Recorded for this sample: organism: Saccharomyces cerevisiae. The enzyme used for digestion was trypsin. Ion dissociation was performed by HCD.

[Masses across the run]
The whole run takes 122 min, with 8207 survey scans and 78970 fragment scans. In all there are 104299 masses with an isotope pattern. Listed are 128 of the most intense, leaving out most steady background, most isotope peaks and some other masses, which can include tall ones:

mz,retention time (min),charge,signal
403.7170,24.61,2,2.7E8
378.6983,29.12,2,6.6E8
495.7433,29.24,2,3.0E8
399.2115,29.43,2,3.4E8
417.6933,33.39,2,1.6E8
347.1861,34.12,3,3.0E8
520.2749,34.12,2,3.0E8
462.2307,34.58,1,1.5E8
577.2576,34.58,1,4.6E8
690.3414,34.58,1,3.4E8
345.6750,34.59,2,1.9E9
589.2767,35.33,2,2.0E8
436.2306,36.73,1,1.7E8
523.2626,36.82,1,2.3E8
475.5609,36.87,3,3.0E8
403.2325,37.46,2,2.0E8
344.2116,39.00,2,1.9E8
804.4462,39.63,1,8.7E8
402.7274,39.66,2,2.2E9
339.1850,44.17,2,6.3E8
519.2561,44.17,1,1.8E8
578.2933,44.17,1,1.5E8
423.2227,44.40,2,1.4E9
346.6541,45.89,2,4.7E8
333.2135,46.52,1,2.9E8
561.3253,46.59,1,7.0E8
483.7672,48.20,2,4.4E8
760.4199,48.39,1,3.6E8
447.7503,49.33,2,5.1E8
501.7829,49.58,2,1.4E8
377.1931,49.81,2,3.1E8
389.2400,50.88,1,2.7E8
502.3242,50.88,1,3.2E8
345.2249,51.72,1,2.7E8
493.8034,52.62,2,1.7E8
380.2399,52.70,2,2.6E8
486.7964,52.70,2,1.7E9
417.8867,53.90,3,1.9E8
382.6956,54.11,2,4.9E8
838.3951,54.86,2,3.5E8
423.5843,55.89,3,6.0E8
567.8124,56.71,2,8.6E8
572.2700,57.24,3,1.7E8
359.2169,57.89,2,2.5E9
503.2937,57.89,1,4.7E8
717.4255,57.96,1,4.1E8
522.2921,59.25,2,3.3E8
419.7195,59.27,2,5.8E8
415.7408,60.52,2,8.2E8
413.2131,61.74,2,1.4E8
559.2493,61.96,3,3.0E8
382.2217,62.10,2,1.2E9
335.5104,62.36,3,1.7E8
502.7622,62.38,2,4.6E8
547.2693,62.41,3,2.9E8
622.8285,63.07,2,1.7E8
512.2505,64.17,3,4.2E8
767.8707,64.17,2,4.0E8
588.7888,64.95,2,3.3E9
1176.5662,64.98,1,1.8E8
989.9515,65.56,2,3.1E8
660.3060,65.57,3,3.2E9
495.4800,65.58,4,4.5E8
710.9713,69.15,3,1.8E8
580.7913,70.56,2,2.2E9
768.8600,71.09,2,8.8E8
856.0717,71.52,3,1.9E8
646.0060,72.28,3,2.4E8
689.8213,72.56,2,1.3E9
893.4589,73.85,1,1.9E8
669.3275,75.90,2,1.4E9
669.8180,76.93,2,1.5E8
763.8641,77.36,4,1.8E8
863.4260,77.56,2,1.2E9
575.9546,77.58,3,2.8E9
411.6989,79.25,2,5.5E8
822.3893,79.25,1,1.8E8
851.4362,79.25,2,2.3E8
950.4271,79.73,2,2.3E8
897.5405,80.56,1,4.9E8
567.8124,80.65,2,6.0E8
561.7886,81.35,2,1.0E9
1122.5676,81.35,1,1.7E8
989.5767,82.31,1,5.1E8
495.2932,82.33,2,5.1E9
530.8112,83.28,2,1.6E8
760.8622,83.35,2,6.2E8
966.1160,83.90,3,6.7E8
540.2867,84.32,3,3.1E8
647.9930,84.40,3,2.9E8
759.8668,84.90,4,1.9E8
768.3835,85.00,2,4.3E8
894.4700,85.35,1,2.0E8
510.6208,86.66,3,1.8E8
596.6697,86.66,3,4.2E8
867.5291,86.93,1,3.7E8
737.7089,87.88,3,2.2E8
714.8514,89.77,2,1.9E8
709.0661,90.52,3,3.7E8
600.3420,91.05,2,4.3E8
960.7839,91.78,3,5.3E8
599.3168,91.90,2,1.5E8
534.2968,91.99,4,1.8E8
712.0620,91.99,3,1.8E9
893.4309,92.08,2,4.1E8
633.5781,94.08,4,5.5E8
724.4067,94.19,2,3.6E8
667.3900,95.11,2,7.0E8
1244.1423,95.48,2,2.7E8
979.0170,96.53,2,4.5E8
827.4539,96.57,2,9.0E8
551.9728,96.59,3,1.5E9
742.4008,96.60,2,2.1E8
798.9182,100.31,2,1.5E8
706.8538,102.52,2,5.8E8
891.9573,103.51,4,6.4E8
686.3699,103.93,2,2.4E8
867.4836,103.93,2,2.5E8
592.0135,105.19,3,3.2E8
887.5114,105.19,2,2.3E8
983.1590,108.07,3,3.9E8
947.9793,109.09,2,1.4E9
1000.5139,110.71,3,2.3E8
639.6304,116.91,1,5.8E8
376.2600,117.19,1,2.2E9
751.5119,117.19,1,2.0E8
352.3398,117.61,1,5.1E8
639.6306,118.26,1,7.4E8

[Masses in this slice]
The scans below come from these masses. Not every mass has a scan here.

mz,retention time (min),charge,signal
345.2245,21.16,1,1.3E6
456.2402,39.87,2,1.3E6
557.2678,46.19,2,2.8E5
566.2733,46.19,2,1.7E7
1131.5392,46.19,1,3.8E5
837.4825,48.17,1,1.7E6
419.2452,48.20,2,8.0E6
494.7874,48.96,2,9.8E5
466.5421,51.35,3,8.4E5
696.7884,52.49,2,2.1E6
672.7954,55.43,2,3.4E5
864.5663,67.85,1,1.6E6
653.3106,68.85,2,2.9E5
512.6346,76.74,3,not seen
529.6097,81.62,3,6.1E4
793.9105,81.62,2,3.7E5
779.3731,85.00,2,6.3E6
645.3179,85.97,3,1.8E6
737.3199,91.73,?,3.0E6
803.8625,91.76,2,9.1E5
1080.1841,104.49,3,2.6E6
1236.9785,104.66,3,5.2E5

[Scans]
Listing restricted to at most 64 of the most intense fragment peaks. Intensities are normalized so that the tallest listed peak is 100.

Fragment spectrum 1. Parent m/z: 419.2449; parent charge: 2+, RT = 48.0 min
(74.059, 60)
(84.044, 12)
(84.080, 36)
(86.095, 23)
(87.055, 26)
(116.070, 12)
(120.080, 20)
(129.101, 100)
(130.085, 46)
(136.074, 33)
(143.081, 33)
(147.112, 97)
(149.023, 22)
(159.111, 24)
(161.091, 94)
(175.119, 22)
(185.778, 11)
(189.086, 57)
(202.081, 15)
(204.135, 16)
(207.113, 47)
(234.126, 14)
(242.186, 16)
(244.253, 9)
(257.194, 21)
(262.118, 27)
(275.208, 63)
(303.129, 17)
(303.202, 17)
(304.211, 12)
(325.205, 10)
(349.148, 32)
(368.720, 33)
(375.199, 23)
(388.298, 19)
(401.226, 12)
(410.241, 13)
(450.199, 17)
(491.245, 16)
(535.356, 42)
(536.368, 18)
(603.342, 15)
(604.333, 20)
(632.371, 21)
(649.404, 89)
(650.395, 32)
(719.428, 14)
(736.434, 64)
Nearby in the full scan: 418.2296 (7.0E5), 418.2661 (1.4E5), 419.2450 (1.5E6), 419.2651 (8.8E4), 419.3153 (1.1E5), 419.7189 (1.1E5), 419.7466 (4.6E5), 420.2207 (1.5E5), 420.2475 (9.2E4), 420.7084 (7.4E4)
Interpretation: TSNFIKK
ID confidence: 0.99
Interpreted peaks: 74.06: a1, 84.08: imm. K-NH3, 86.10: imm. L/I, 87.06: imm. N, 120.08: imm. F, 129.10: y1-H2O, 130.09: y1-NH3, 147.11: y1, 161.09: a2, 189.09: b2, 202.08: internal SN, 242.19: internal IK, 257.19: y2-H2O, 262.12: internal NF, 275.21: y2, 303.13: b3, 325.21: y5++, 349.15: internal SNF, 368.72: y6++, 375.20: internal NFI, 388.30: y3, 410.24: p-H2O++, 450.20: b4, 535.36: y4, 632.37: y5-NH3, 649.40: y5, 736.43: y6

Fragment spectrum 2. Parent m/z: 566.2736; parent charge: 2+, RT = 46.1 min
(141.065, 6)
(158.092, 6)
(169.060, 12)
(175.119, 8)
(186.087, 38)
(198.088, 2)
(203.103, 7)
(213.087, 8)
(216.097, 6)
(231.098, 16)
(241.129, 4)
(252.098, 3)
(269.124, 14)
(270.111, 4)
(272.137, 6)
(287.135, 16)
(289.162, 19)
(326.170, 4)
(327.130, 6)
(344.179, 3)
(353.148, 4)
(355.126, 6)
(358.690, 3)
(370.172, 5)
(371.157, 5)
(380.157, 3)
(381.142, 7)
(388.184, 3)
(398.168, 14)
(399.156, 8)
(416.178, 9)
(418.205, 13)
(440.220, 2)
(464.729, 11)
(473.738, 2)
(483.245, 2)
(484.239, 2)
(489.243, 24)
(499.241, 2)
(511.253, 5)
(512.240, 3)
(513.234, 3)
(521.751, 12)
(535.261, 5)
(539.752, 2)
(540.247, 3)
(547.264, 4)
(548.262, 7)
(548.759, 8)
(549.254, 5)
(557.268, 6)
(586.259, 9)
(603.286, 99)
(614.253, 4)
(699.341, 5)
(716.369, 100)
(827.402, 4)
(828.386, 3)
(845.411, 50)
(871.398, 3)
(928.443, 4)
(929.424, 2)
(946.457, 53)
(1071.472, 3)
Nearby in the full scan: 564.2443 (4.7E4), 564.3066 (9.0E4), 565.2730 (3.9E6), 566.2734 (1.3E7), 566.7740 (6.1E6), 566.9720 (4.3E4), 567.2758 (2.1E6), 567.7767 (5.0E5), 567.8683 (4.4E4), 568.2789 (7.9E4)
Interpretation: ANTEINAENR
ID confidence: 0.99
Interpreted peaks: 158.09: a2, 169.06: b2-NH3, 175.12: y1, 186.09: b2, 198.09: internal NT-H2O, 203.10: internal TE-CO, 213.09: internal TE-H2O, 216.10: internal NT, 231.10: internal TE, 269.12: b3-H2O, 270.11: b3-NH3, 272.14: y2-NH3, 287.14: b3, 289.16: y2, 326.17: internal TEI-H2O, 344.18: internal TEI, 358.69: y6++, 388.18: a4, 398.17: b4-H2O, 399.16: b4-NH3, 416.18: b4, 418.21: y3, 464.73: y8-H2O++, 473.74: y8++, 489.24: y4, 511.25: b5-H2O, 512.24: b5-NH3, 521.75: y9-H2O++, 557.27: p-H2O++, 586.26: y5-NH3, 603.29: y5, 699.34: y6-NH3, 716.37: y6, 827.40: y7-H2O, 828.39: y7-NH3, 845.41: y7, 928.44: y8-H2O, 946.46: y8

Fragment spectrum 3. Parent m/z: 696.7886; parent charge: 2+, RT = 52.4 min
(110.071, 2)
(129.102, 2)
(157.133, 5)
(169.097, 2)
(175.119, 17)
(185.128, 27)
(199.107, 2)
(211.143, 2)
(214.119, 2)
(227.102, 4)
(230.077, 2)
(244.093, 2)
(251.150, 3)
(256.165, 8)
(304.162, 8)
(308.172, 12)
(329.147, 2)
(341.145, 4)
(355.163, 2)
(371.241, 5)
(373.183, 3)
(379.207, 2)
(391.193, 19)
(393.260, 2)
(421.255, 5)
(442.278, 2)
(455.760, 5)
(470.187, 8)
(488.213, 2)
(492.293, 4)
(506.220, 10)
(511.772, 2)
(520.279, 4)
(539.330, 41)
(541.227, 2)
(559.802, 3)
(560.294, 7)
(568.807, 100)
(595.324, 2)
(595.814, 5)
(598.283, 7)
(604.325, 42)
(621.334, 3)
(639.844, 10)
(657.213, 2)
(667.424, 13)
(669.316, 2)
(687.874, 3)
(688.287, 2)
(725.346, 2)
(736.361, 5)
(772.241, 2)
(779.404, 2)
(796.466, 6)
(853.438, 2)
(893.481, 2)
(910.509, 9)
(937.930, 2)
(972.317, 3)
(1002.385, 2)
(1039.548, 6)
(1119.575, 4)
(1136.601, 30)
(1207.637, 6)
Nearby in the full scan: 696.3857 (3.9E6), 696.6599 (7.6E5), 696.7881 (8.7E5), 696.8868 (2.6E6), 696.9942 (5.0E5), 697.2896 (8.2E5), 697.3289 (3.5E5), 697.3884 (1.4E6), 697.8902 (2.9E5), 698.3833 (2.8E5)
Interpretation: IGHLAEDC[+47.9847]DSER
ID confidence: 0.40
Interpreted peaks: 110.07: imm. H, 175.12: y1, 304.16: y2, 308.17: b3, 373.18: y3-H2O, 391.19: y3, 393.26: a4, 421.26: b4, 488.21: y4-H2O, 492.29: b5, 506.22: y4, 621.33: b6, 657.21: y5, 736.36: b7, 772.24: y6, 972.32: y8, 1002.39: b9

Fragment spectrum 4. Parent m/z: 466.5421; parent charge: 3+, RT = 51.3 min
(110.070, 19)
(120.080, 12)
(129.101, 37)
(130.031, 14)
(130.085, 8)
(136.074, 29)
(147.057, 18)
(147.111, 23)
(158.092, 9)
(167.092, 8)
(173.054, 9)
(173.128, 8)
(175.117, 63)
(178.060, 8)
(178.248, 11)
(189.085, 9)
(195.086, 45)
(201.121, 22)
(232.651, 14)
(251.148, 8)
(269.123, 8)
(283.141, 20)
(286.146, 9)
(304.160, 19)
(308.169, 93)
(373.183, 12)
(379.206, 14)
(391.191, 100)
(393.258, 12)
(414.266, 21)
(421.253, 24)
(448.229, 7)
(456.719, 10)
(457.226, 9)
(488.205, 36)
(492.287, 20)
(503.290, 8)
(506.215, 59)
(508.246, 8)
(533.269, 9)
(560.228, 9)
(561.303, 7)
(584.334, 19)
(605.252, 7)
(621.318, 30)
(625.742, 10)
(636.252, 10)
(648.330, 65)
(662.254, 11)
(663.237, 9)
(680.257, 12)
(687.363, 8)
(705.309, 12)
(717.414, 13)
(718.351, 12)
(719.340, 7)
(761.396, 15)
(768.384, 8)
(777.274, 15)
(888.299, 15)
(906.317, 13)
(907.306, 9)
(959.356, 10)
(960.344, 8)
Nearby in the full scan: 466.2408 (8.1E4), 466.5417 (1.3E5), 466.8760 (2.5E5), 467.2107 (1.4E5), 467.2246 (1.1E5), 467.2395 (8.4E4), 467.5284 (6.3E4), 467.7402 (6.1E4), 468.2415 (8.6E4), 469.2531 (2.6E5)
Interpretation: IGHLAED[-18.0106]C[+71.0371]DSER
ID confidence: 0.40
Interpreted peaks: 110.07: imm. H, 158.09: y1-NH3, 167.09: internal GH-CO, 175.12: y1, 195.09: internal GH, 251.15: internal HL, 286.15: y2-H2O, 304.16: y2, 308.17: b3, 373.18: y3-H2O, 379.21: internal GHLA, 391.19: y3, 393.26: a4, 421.25: b4, 488.21: y4-H2O, 492.29: b5, 506.22: y4, 605.25: y10-H2O++, 662.25: y5-H2O, 663.24: y5-NH3, 680.26: y5, 718.35: b7, 777.27: y6, 888.30: y7-H2O, 906.32: y7, 959.36: y8-H2O

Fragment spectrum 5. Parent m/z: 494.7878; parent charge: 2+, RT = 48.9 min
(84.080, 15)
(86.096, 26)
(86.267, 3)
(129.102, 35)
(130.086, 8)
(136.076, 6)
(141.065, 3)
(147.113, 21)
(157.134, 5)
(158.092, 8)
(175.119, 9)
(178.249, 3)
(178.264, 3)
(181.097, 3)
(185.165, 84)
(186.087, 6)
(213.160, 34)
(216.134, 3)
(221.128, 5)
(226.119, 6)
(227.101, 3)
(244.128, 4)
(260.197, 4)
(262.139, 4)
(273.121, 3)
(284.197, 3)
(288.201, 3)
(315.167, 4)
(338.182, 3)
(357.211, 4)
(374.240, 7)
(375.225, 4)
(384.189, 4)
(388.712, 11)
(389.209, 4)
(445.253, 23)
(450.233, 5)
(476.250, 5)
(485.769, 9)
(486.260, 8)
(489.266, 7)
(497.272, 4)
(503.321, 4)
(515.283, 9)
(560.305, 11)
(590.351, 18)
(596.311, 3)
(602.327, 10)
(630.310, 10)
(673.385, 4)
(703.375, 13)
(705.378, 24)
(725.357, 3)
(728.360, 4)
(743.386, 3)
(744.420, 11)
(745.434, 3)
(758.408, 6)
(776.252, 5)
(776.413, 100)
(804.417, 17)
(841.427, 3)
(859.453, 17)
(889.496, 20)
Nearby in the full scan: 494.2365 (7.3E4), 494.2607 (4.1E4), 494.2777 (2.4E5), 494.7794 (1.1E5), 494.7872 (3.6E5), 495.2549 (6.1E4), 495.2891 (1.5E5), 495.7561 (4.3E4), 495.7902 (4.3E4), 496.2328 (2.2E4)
Interpretation: VLADSKLDK
ID confidence: 0.99
Interpreted peaks: 84.08: imm. K-NH3, 86.10: imm. L/I, 129.10: y1-H2O, 130.09: y1-NH3, 147.11: y1, 185.17: a2, 213.16: b2, 216.13: internal SK, 244.13: y2-H2O, 262.14: y2, 284.20: b3, 357.21: y3-H2O, 375.23: y3, 388.71: y7++, 445.25: y8++, 486.26: b5, 503.32: y4, 590.35: y5, 705.38: y6, 758.41: y7-H2O, 776.41: y7, 889.50: y8

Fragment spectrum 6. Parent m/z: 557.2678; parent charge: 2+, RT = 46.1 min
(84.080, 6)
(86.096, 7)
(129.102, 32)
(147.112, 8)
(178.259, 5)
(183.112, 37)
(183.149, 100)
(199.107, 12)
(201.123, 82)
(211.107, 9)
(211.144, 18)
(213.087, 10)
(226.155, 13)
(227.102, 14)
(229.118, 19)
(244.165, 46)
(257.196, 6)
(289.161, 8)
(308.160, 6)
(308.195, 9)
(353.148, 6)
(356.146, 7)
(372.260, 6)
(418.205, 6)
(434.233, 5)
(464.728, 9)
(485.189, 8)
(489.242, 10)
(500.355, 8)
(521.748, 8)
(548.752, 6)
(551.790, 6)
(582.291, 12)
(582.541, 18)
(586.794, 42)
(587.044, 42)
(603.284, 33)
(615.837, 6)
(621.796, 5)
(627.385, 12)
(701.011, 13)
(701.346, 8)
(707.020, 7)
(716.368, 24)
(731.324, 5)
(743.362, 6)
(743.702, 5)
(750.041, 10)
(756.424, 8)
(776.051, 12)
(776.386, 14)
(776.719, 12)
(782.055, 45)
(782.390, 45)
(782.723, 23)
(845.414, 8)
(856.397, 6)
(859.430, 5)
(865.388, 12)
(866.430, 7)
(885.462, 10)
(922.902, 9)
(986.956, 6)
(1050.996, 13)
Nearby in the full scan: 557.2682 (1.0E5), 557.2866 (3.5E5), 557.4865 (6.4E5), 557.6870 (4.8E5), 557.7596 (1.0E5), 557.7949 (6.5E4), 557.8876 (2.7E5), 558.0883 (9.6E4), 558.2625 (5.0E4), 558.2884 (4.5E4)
Interpretation: ANT[Dehydrated]EINAENR
ID confidence: 0.40
Interpreted peaks: 86.10: imm. L/I, 289.16: y2, 418.21: y3, 464.73: y8++, 489.24: y4, 521.75: y9++, 548.75: p-NH3++, 603.28: y5, 716.37: y6, 845.41: y7

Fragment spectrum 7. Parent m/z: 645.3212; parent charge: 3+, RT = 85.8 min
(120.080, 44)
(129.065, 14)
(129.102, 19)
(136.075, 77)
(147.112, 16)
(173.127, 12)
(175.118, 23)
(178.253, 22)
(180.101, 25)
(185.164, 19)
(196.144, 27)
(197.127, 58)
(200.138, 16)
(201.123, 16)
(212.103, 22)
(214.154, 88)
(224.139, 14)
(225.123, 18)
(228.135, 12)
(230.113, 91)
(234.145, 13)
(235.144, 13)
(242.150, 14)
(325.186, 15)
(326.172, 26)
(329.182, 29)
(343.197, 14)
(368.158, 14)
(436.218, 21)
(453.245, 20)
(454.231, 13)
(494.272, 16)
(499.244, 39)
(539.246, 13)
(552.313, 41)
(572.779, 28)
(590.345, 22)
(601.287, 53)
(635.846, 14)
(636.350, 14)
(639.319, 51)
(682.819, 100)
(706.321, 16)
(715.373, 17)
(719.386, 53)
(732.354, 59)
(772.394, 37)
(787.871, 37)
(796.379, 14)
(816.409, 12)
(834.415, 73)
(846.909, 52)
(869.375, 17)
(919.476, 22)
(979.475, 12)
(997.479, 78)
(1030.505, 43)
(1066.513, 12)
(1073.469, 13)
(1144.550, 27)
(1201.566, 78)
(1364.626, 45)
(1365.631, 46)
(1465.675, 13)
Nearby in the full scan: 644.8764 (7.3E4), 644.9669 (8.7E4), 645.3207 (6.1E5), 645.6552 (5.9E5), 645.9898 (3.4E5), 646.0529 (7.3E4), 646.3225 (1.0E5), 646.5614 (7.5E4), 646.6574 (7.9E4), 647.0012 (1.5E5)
Interpretation: QITQVYGFYDEC[+71.0371]LRK
ID confidence: 0.90
Interpreted peaks: 120.08: imm. F, 129.10: y1-H2O, 136.08: imm. Y, 147.11: y1, 200.14: y3-NH3++, 212.10: internal TQ-H2O, 214.15: a2, 224.14: b2-H2O, 225.12: b2-NH3, 228.14: internal QV, 230.11: internal TQ, 242.15: b2, 325.19: b3-H2O, 326.17: b3-NH3, 329.18: internal TQV, 343.20: b3, 368.16: internal YGF, 453.25: b4-H2O, 454.23: b4-NH3, 499.24: y7++, 552.31: b5-H2O, 572.78: y8++, 590.35: y4, 601.29: y9++, 639.32: p-H2O+++, 682.82: y10++, 715.37: b6-H2O, 719.39: y5, 732.35: y11++, 772.39: b7-H2O, 787.87: y12-NH3++, 796.38: y12++, 816.41: y6-H2O, 834.42: y6, 846.91: y13++, 919.48: b8-H2O, 979.48: y7-H2O, 997.48: y7, 1144.55: y8, 1201.57: y9, 1364.63: y10, 1365.63: y10 isotope

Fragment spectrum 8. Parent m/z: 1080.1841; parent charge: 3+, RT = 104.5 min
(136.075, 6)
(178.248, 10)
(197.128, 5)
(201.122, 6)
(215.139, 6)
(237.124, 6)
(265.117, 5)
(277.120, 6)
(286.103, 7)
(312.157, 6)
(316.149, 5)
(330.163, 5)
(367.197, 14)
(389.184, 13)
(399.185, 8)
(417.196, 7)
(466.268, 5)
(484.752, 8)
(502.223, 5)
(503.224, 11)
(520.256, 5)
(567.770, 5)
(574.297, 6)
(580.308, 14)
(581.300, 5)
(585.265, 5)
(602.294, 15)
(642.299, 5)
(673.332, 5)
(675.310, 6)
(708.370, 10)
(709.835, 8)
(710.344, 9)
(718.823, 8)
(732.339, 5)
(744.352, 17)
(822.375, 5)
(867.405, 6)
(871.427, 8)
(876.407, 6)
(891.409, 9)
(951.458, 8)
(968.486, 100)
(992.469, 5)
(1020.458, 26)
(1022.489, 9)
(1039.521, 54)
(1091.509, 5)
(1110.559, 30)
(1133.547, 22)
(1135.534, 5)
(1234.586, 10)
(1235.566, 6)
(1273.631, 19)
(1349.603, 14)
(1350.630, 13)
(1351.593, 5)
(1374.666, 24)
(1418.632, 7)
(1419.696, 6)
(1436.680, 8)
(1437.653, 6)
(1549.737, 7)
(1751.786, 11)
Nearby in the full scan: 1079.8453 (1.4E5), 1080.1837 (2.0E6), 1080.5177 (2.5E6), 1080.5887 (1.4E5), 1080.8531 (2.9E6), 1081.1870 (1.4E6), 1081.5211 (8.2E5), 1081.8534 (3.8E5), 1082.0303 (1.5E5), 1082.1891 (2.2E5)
Interpretation: GGGC[+71.0371]RLEFELTDSLSDITYAAPYQNVGYK
ID confidence: 0.90
Interpreted peaks: 136.08: imm. Y, 197.13: internal LT-H2O, 201.12: internal SL, 215.14: internal LT, 237.12: internal TY-CO, 265.12: internal TY, 277.12: internal EF, 316.15: internal DSL, 367.20: y3, 389.18: internal PYQ, 417.20: internal LTDS, 466.27: y4, 484.75: y8++, 502.22: b5, 503.22: internal PYQN, 520.26: y9++, 580.31: y5, 602.29: internal PYQNV, 675.31: b12++, 708.37: y6, 709.84: b13-H2O++, 718.82: b13++, 744.35: b7, 867.41: b16-H2O++, 871.43: y7, 876.41: b16++, 891.41: b8, 951.46: y8-NH3, 968.49: y8, 992.47: a9, 1020.46: b9, 1022.49: y9-NH3, 1039.52: y9, 1091.51: b20-H2O++, 1110.56: y10, 1133.55: b10, 1234.59: b11, 1273.63: y11, 1349.60: b12, 1374.67: y12, 1418.63: b13-H2O, 1436.68: b26++, 1549.74: b14, 1751.79: b16

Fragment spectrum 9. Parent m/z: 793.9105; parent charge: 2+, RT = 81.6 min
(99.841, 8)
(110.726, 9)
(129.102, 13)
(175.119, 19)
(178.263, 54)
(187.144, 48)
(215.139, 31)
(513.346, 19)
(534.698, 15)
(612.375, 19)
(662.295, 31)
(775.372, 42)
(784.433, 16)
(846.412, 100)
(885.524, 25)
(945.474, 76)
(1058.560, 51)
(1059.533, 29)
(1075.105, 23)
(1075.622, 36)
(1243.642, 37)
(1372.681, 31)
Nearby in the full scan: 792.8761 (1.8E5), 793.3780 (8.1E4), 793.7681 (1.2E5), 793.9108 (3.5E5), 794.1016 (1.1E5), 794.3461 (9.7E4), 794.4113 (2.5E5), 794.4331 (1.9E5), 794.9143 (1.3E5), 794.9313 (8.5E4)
Interpretation: TLEGQLVAINNSGDR
ID confidence: 0.99
Interpreted peaks: 175.12: y1, 187.14: a2, 215.14: b2, 775.37: y7, 846.41: y8, 945.47: y9, 1058.56: y10, 1243.64: y12, 1372.68: y13

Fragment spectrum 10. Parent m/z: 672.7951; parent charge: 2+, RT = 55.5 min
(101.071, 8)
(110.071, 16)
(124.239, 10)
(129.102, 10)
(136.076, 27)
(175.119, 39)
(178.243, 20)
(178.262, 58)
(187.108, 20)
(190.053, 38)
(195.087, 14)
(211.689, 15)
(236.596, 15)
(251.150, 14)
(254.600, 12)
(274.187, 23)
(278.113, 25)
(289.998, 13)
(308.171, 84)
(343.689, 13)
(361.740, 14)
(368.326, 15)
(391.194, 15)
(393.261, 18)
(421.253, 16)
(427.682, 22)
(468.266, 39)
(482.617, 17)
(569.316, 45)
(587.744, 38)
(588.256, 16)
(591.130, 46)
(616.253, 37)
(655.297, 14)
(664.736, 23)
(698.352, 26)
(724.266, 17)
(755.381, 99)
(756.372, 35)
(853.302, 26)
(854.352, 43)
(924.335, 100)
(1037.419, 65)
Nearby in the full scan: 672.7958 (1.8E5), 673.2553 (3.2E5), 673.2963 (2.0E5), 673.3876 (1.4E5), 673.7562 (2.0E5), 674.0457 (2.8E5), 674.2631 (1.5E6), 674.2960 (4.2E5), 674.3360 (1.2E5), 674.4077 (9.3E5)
Interpretation: IGHLAEDCDSER
ID confidence: 0.90
Interpreted peaks: 110.07: imm. H, 175.12: y1, 308.17: b3, 391.19: y3, 393.26: a4, 421.25: b4, 587.74: y10++, 616.25: y11++, 853.30: y7, 924.34: y8, 1037.42: y9

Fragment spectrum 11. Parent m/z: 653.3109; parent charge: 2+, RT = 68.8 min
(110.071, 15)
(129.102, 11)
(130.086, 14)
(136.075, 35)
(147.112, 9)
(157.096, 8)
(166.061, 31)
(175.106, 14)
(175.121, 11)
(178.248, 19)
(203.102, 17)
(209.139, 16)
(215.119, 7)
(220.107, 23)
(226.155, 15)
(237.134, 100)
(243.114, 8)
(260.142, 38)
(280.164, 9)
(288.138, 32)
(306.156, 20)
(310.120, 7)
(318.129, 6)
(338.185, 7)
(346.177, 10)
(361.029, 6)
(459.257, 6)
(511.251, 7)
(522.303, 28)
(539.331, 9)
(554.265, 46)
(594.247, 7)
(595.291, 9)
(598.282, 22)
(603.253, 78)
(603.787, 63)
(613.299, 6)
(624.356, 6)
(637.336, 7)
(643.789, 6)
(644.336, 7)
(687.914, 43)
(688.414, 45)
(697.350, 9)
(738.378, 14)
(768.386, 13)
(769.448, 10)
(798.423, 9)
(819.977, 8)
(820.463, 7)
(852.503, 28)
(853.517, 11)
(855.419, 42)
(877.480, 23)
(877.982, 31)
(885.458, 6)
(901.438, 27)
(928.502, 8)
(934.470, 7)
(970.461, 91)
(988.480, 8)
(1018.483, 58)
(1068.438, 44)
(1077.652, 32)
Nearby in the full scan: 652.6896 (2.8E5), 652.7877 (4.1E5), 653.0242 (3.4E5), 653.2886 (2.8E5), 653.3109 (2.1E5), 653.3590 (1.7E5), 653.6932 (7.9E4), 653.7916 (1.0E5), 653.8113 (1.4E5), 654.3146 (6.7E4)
Interpretation: LC[+71.0371]YSAVSNYSK
ID confidence: 0.90
Interpreted peaks: 129.10: y1-H2O, 130.09: y1-NH3, 136.08: imm. Y, 147.11: y1, 260.14: a2, 288.14: b2, 511.25: y4, 598.28: y5, 697.35: y6, 768.39: y7, 855.42: y8, 1018.48: y9

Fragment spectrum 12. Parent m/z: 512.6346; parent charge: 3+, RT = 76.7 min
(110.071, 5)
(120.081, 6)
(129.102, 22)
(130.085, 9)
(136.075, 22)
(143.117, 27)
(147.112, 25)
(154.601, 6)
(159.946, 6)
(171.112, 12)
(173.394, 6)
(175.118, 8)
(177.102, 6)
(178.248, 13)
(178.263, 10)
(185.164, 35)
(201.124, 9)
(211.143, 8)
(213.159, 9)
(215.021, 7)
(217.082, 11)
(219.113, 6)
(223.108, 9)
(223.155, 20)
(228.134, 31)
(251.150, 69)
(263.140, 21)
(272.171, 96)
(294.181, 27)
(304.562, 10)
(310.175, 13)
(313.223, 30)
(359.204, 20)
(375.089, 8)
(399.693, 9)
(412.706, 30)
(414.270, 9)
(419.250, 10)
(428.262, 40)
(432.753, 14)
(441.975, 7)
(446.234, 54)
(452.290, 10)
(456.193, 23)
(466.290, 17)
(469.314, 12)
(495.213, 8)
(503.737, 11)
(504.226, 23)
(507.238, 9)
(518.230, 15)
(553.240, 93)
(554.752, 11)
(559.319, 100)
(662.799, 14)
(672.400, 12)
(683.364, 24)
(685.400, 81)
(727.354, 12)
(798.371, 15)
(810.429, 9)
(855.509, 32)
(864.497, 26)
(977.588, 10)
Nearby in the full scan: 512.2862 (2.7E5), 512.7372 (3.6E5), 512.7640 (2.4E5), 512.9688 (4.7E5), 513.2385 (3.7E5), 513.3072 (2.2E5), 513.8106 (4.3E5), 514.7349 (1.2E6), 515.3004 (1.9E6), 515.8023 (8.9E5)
Interpretation: KPPGIVGNTLLSPSR
ID confidence: 0.85
Interpreted peaks: 175.12: y1, 359.20: y3, 432.75: b9++, 446.23: y4, 559.32: y5, 672.40: y6, 864.50: b9, 977.59: b10

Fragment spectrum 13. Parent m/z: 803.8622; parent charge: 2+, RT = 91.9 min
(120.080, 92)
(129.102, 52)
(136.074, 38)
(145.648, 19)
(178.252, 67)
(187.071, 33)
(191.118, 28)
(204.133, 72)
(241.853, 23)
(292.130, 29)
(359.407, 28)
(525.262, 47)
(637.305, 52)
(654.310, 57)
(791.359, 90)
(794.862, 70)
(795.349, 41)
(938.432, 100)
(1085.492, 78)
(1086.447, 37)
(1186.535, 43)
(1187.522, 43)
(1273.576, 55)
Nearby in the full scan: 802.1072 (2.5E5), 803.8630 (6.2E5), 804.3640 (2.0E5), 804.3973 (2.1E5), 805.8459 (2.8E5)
Interpretation: EGFSTFFHETGYGK
ID confidence: 0.99
Interpreted peaks: 120.08: imm. F, 129.10: y1-H2O, 136.07: imm. Y, 187.07: b2, 204.13: y2, 292.13: internal GFS, 525.26: y5, 637.31: y11++, 654.31: y6, 791.36: y7, 794.86: p-H2O++, 795.35: p-NH3++, 938.43: y8, 1085.49: y9, 1186.54: y10, 1273.58: y11

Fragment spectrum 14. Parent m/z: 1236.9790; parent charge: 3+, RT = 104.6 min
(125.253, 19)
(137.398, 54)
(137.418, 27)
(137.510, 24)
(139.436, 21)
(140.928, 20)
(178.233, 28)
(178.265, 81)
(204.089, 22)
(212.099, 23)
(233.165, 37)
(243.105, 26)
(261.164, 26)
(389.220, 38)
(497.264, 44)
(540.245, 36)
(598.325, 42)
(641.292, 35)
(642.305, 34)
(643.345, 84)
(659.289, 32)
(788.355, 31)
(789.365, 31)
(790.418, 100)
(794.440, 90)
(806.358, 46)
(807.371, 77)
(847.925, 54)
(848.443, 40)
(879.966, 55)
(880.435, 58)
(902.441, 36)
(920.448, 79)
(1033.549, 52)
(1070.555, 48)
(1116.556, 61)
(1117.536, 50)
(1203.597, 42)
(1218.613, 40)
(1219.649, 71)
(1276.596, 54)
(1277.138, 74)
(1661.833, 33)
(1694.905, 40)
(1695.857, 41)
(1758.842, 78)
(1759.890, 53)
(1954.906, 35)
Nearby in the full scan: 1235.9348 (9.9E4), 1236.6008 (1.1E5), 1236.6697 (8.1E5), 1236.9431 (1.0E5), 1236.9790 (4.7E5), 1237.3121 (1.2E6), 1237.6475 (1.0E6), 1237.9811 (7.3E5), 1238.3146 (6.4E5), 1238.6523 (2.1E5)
Interpretation: FLQNSNLGGIIPTVNGKPVPPM[Oxidation]LTSPNDFPNWVK with an M+1 precursor
ID confidence: 0.35
Lower-ranked matches: FLQNSNLGGIIPTVN[Deamidated]GKPVPPM[Oxidation]LTSPNDFPNWVK (confidence 0.20)
Interpreted peaks, taking the likeliest candidate: 233.17: a2, 261.16: b2, 389.22: b3, 643.35: y5, 790.42: y6, 920.45: y16-H2O++, 1033.55: y18-NH3++, 1070.56: y19++, 1116.56: y9, 1203.60: y10, 1218.61: y22-H2O++, 1661.83: y14, 1758.84: y15

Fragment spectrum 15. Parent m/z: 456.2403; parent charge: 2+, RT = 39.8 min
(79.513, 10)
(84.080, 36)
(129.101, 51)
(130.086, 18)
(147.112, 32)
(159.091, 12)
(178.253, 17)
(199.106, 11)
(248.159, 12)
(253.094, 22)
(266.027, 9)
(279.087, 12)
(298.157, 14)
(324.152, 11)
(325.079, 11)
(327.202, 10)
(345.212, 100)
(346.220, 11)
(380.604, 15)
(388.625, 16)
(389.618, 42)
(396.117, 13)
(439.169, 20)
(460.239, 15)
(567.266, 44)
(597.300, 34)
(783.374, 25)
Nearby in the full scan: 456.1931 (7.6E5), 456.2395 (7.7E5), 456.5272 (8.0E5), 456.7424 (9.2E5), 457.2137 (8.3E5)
Interpretation: KWHDPTK
ID confidence: 0.99
Interpreted peaks: 84.08: imm. K-NH3, 129.10: y1-H2O, 130.09: y1-NH3, 147.11: y1, 159.09: imm. W, 199.11: internal PT, 248.16: y2, 253.09: internal HD, 298.16: b2-NH3, 324.15: b5-NH3++, 327.20: y3-H2O, 345.21: y3, 439.17: internal WHD, 460.24: y4, 567.27: b4, 597.30: y5, 783.37: y6

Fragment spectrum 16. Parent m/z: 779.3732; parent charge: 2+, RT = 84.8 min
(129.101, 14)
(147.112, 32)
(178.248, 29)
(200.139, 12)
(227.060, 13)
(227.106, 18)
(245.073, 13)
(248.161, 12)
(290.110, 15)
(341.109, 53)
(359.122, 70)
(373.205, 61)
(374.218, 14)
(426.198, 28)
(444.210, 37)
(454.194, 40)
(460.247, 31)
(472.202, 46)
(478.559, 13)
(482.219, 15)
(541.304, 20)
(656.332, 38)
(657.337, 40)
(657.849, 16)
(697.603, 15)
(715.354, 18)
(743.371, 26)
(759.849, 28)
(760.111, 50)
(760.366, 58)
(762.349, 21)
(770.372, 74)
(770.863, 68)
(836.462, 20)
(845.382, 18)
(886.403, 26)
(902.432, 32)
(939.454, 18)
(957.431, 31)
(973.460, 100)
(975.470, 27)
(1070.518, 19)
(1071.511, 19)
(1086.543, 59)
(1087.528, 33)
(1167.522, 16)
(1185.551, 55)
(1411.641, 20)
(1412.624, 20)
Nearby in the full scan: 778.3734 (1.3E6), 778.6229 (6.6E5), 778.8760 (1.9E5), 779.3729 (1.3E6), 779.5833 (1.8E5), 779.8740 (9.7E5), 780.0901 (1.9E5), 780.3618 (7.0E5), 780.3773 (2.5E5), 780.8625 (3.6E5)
Interpretation: SPTEGEKDNLNPEK
ID confidence: 0.75
Lower-ranked matches: SPTGEEKDNLNPEK (confidence 0.10)
Interpreted peaks, taking the likeliest candidate: 129.10: y1-H2O, 147.11: y1, 373.21: y3, 444.21: a5, 454.19: b5-H2O, 472.20: b5, 770.37: p-H2O++, 770.86: p-NH3++, 1071.51: b10, 1086.54: y9, 1167.52: b11-H2O, 1185.55: b11, 1411.64: b13

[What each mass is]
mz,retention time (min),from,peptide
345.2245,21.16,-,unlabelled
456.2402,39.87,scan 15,KWHDPTK
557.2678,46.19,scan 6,ANT[Dehydrated]EINAENR (only a guess)
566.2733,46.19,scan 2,ANTEINAENR
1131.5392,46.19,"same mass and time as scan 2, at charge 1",ANTEINAENR
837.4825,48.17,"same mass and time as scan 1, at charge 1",TSNFIKK
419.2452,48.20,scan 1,TSNFIKK
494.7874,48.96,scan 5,VLADSKLDK
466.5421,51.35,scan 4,IGHLAED[-18.0106]C[+71.0371]DSER (only a guess)
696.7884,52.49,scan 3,IGHLAEDC[+47.9847]DSER (only a guess)
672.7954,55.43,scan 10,IGHLAEDCDSER
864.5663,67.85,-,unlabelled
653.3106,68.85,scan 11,LC[+71.0371]YSAVSNYSK
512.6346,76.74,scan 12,KPPGIVGNTLLSPSR
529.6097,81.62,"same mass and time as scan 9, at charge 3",TLEGQLVAINNSGDR
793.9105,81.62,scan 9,TLEGQLVAINNSGDR
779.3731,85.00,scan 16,SPTEGEKDNLNPEK (uncertain)
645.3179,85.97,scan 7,QITQVYGFYDEC[+71.0371]LRK
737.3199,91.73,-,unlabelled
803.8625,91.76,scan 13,EGFSTFFHETGYGK
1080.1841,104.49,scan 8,GGGC[+71.0371]RLEFELTDSLSDITYAAPYQNVGYK
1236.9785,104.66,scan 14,FLQNSNLGGIIPTVNGKPVPPM[Oxidation]LTSPNDFPNWVK with an M+1 precursor (only a guess)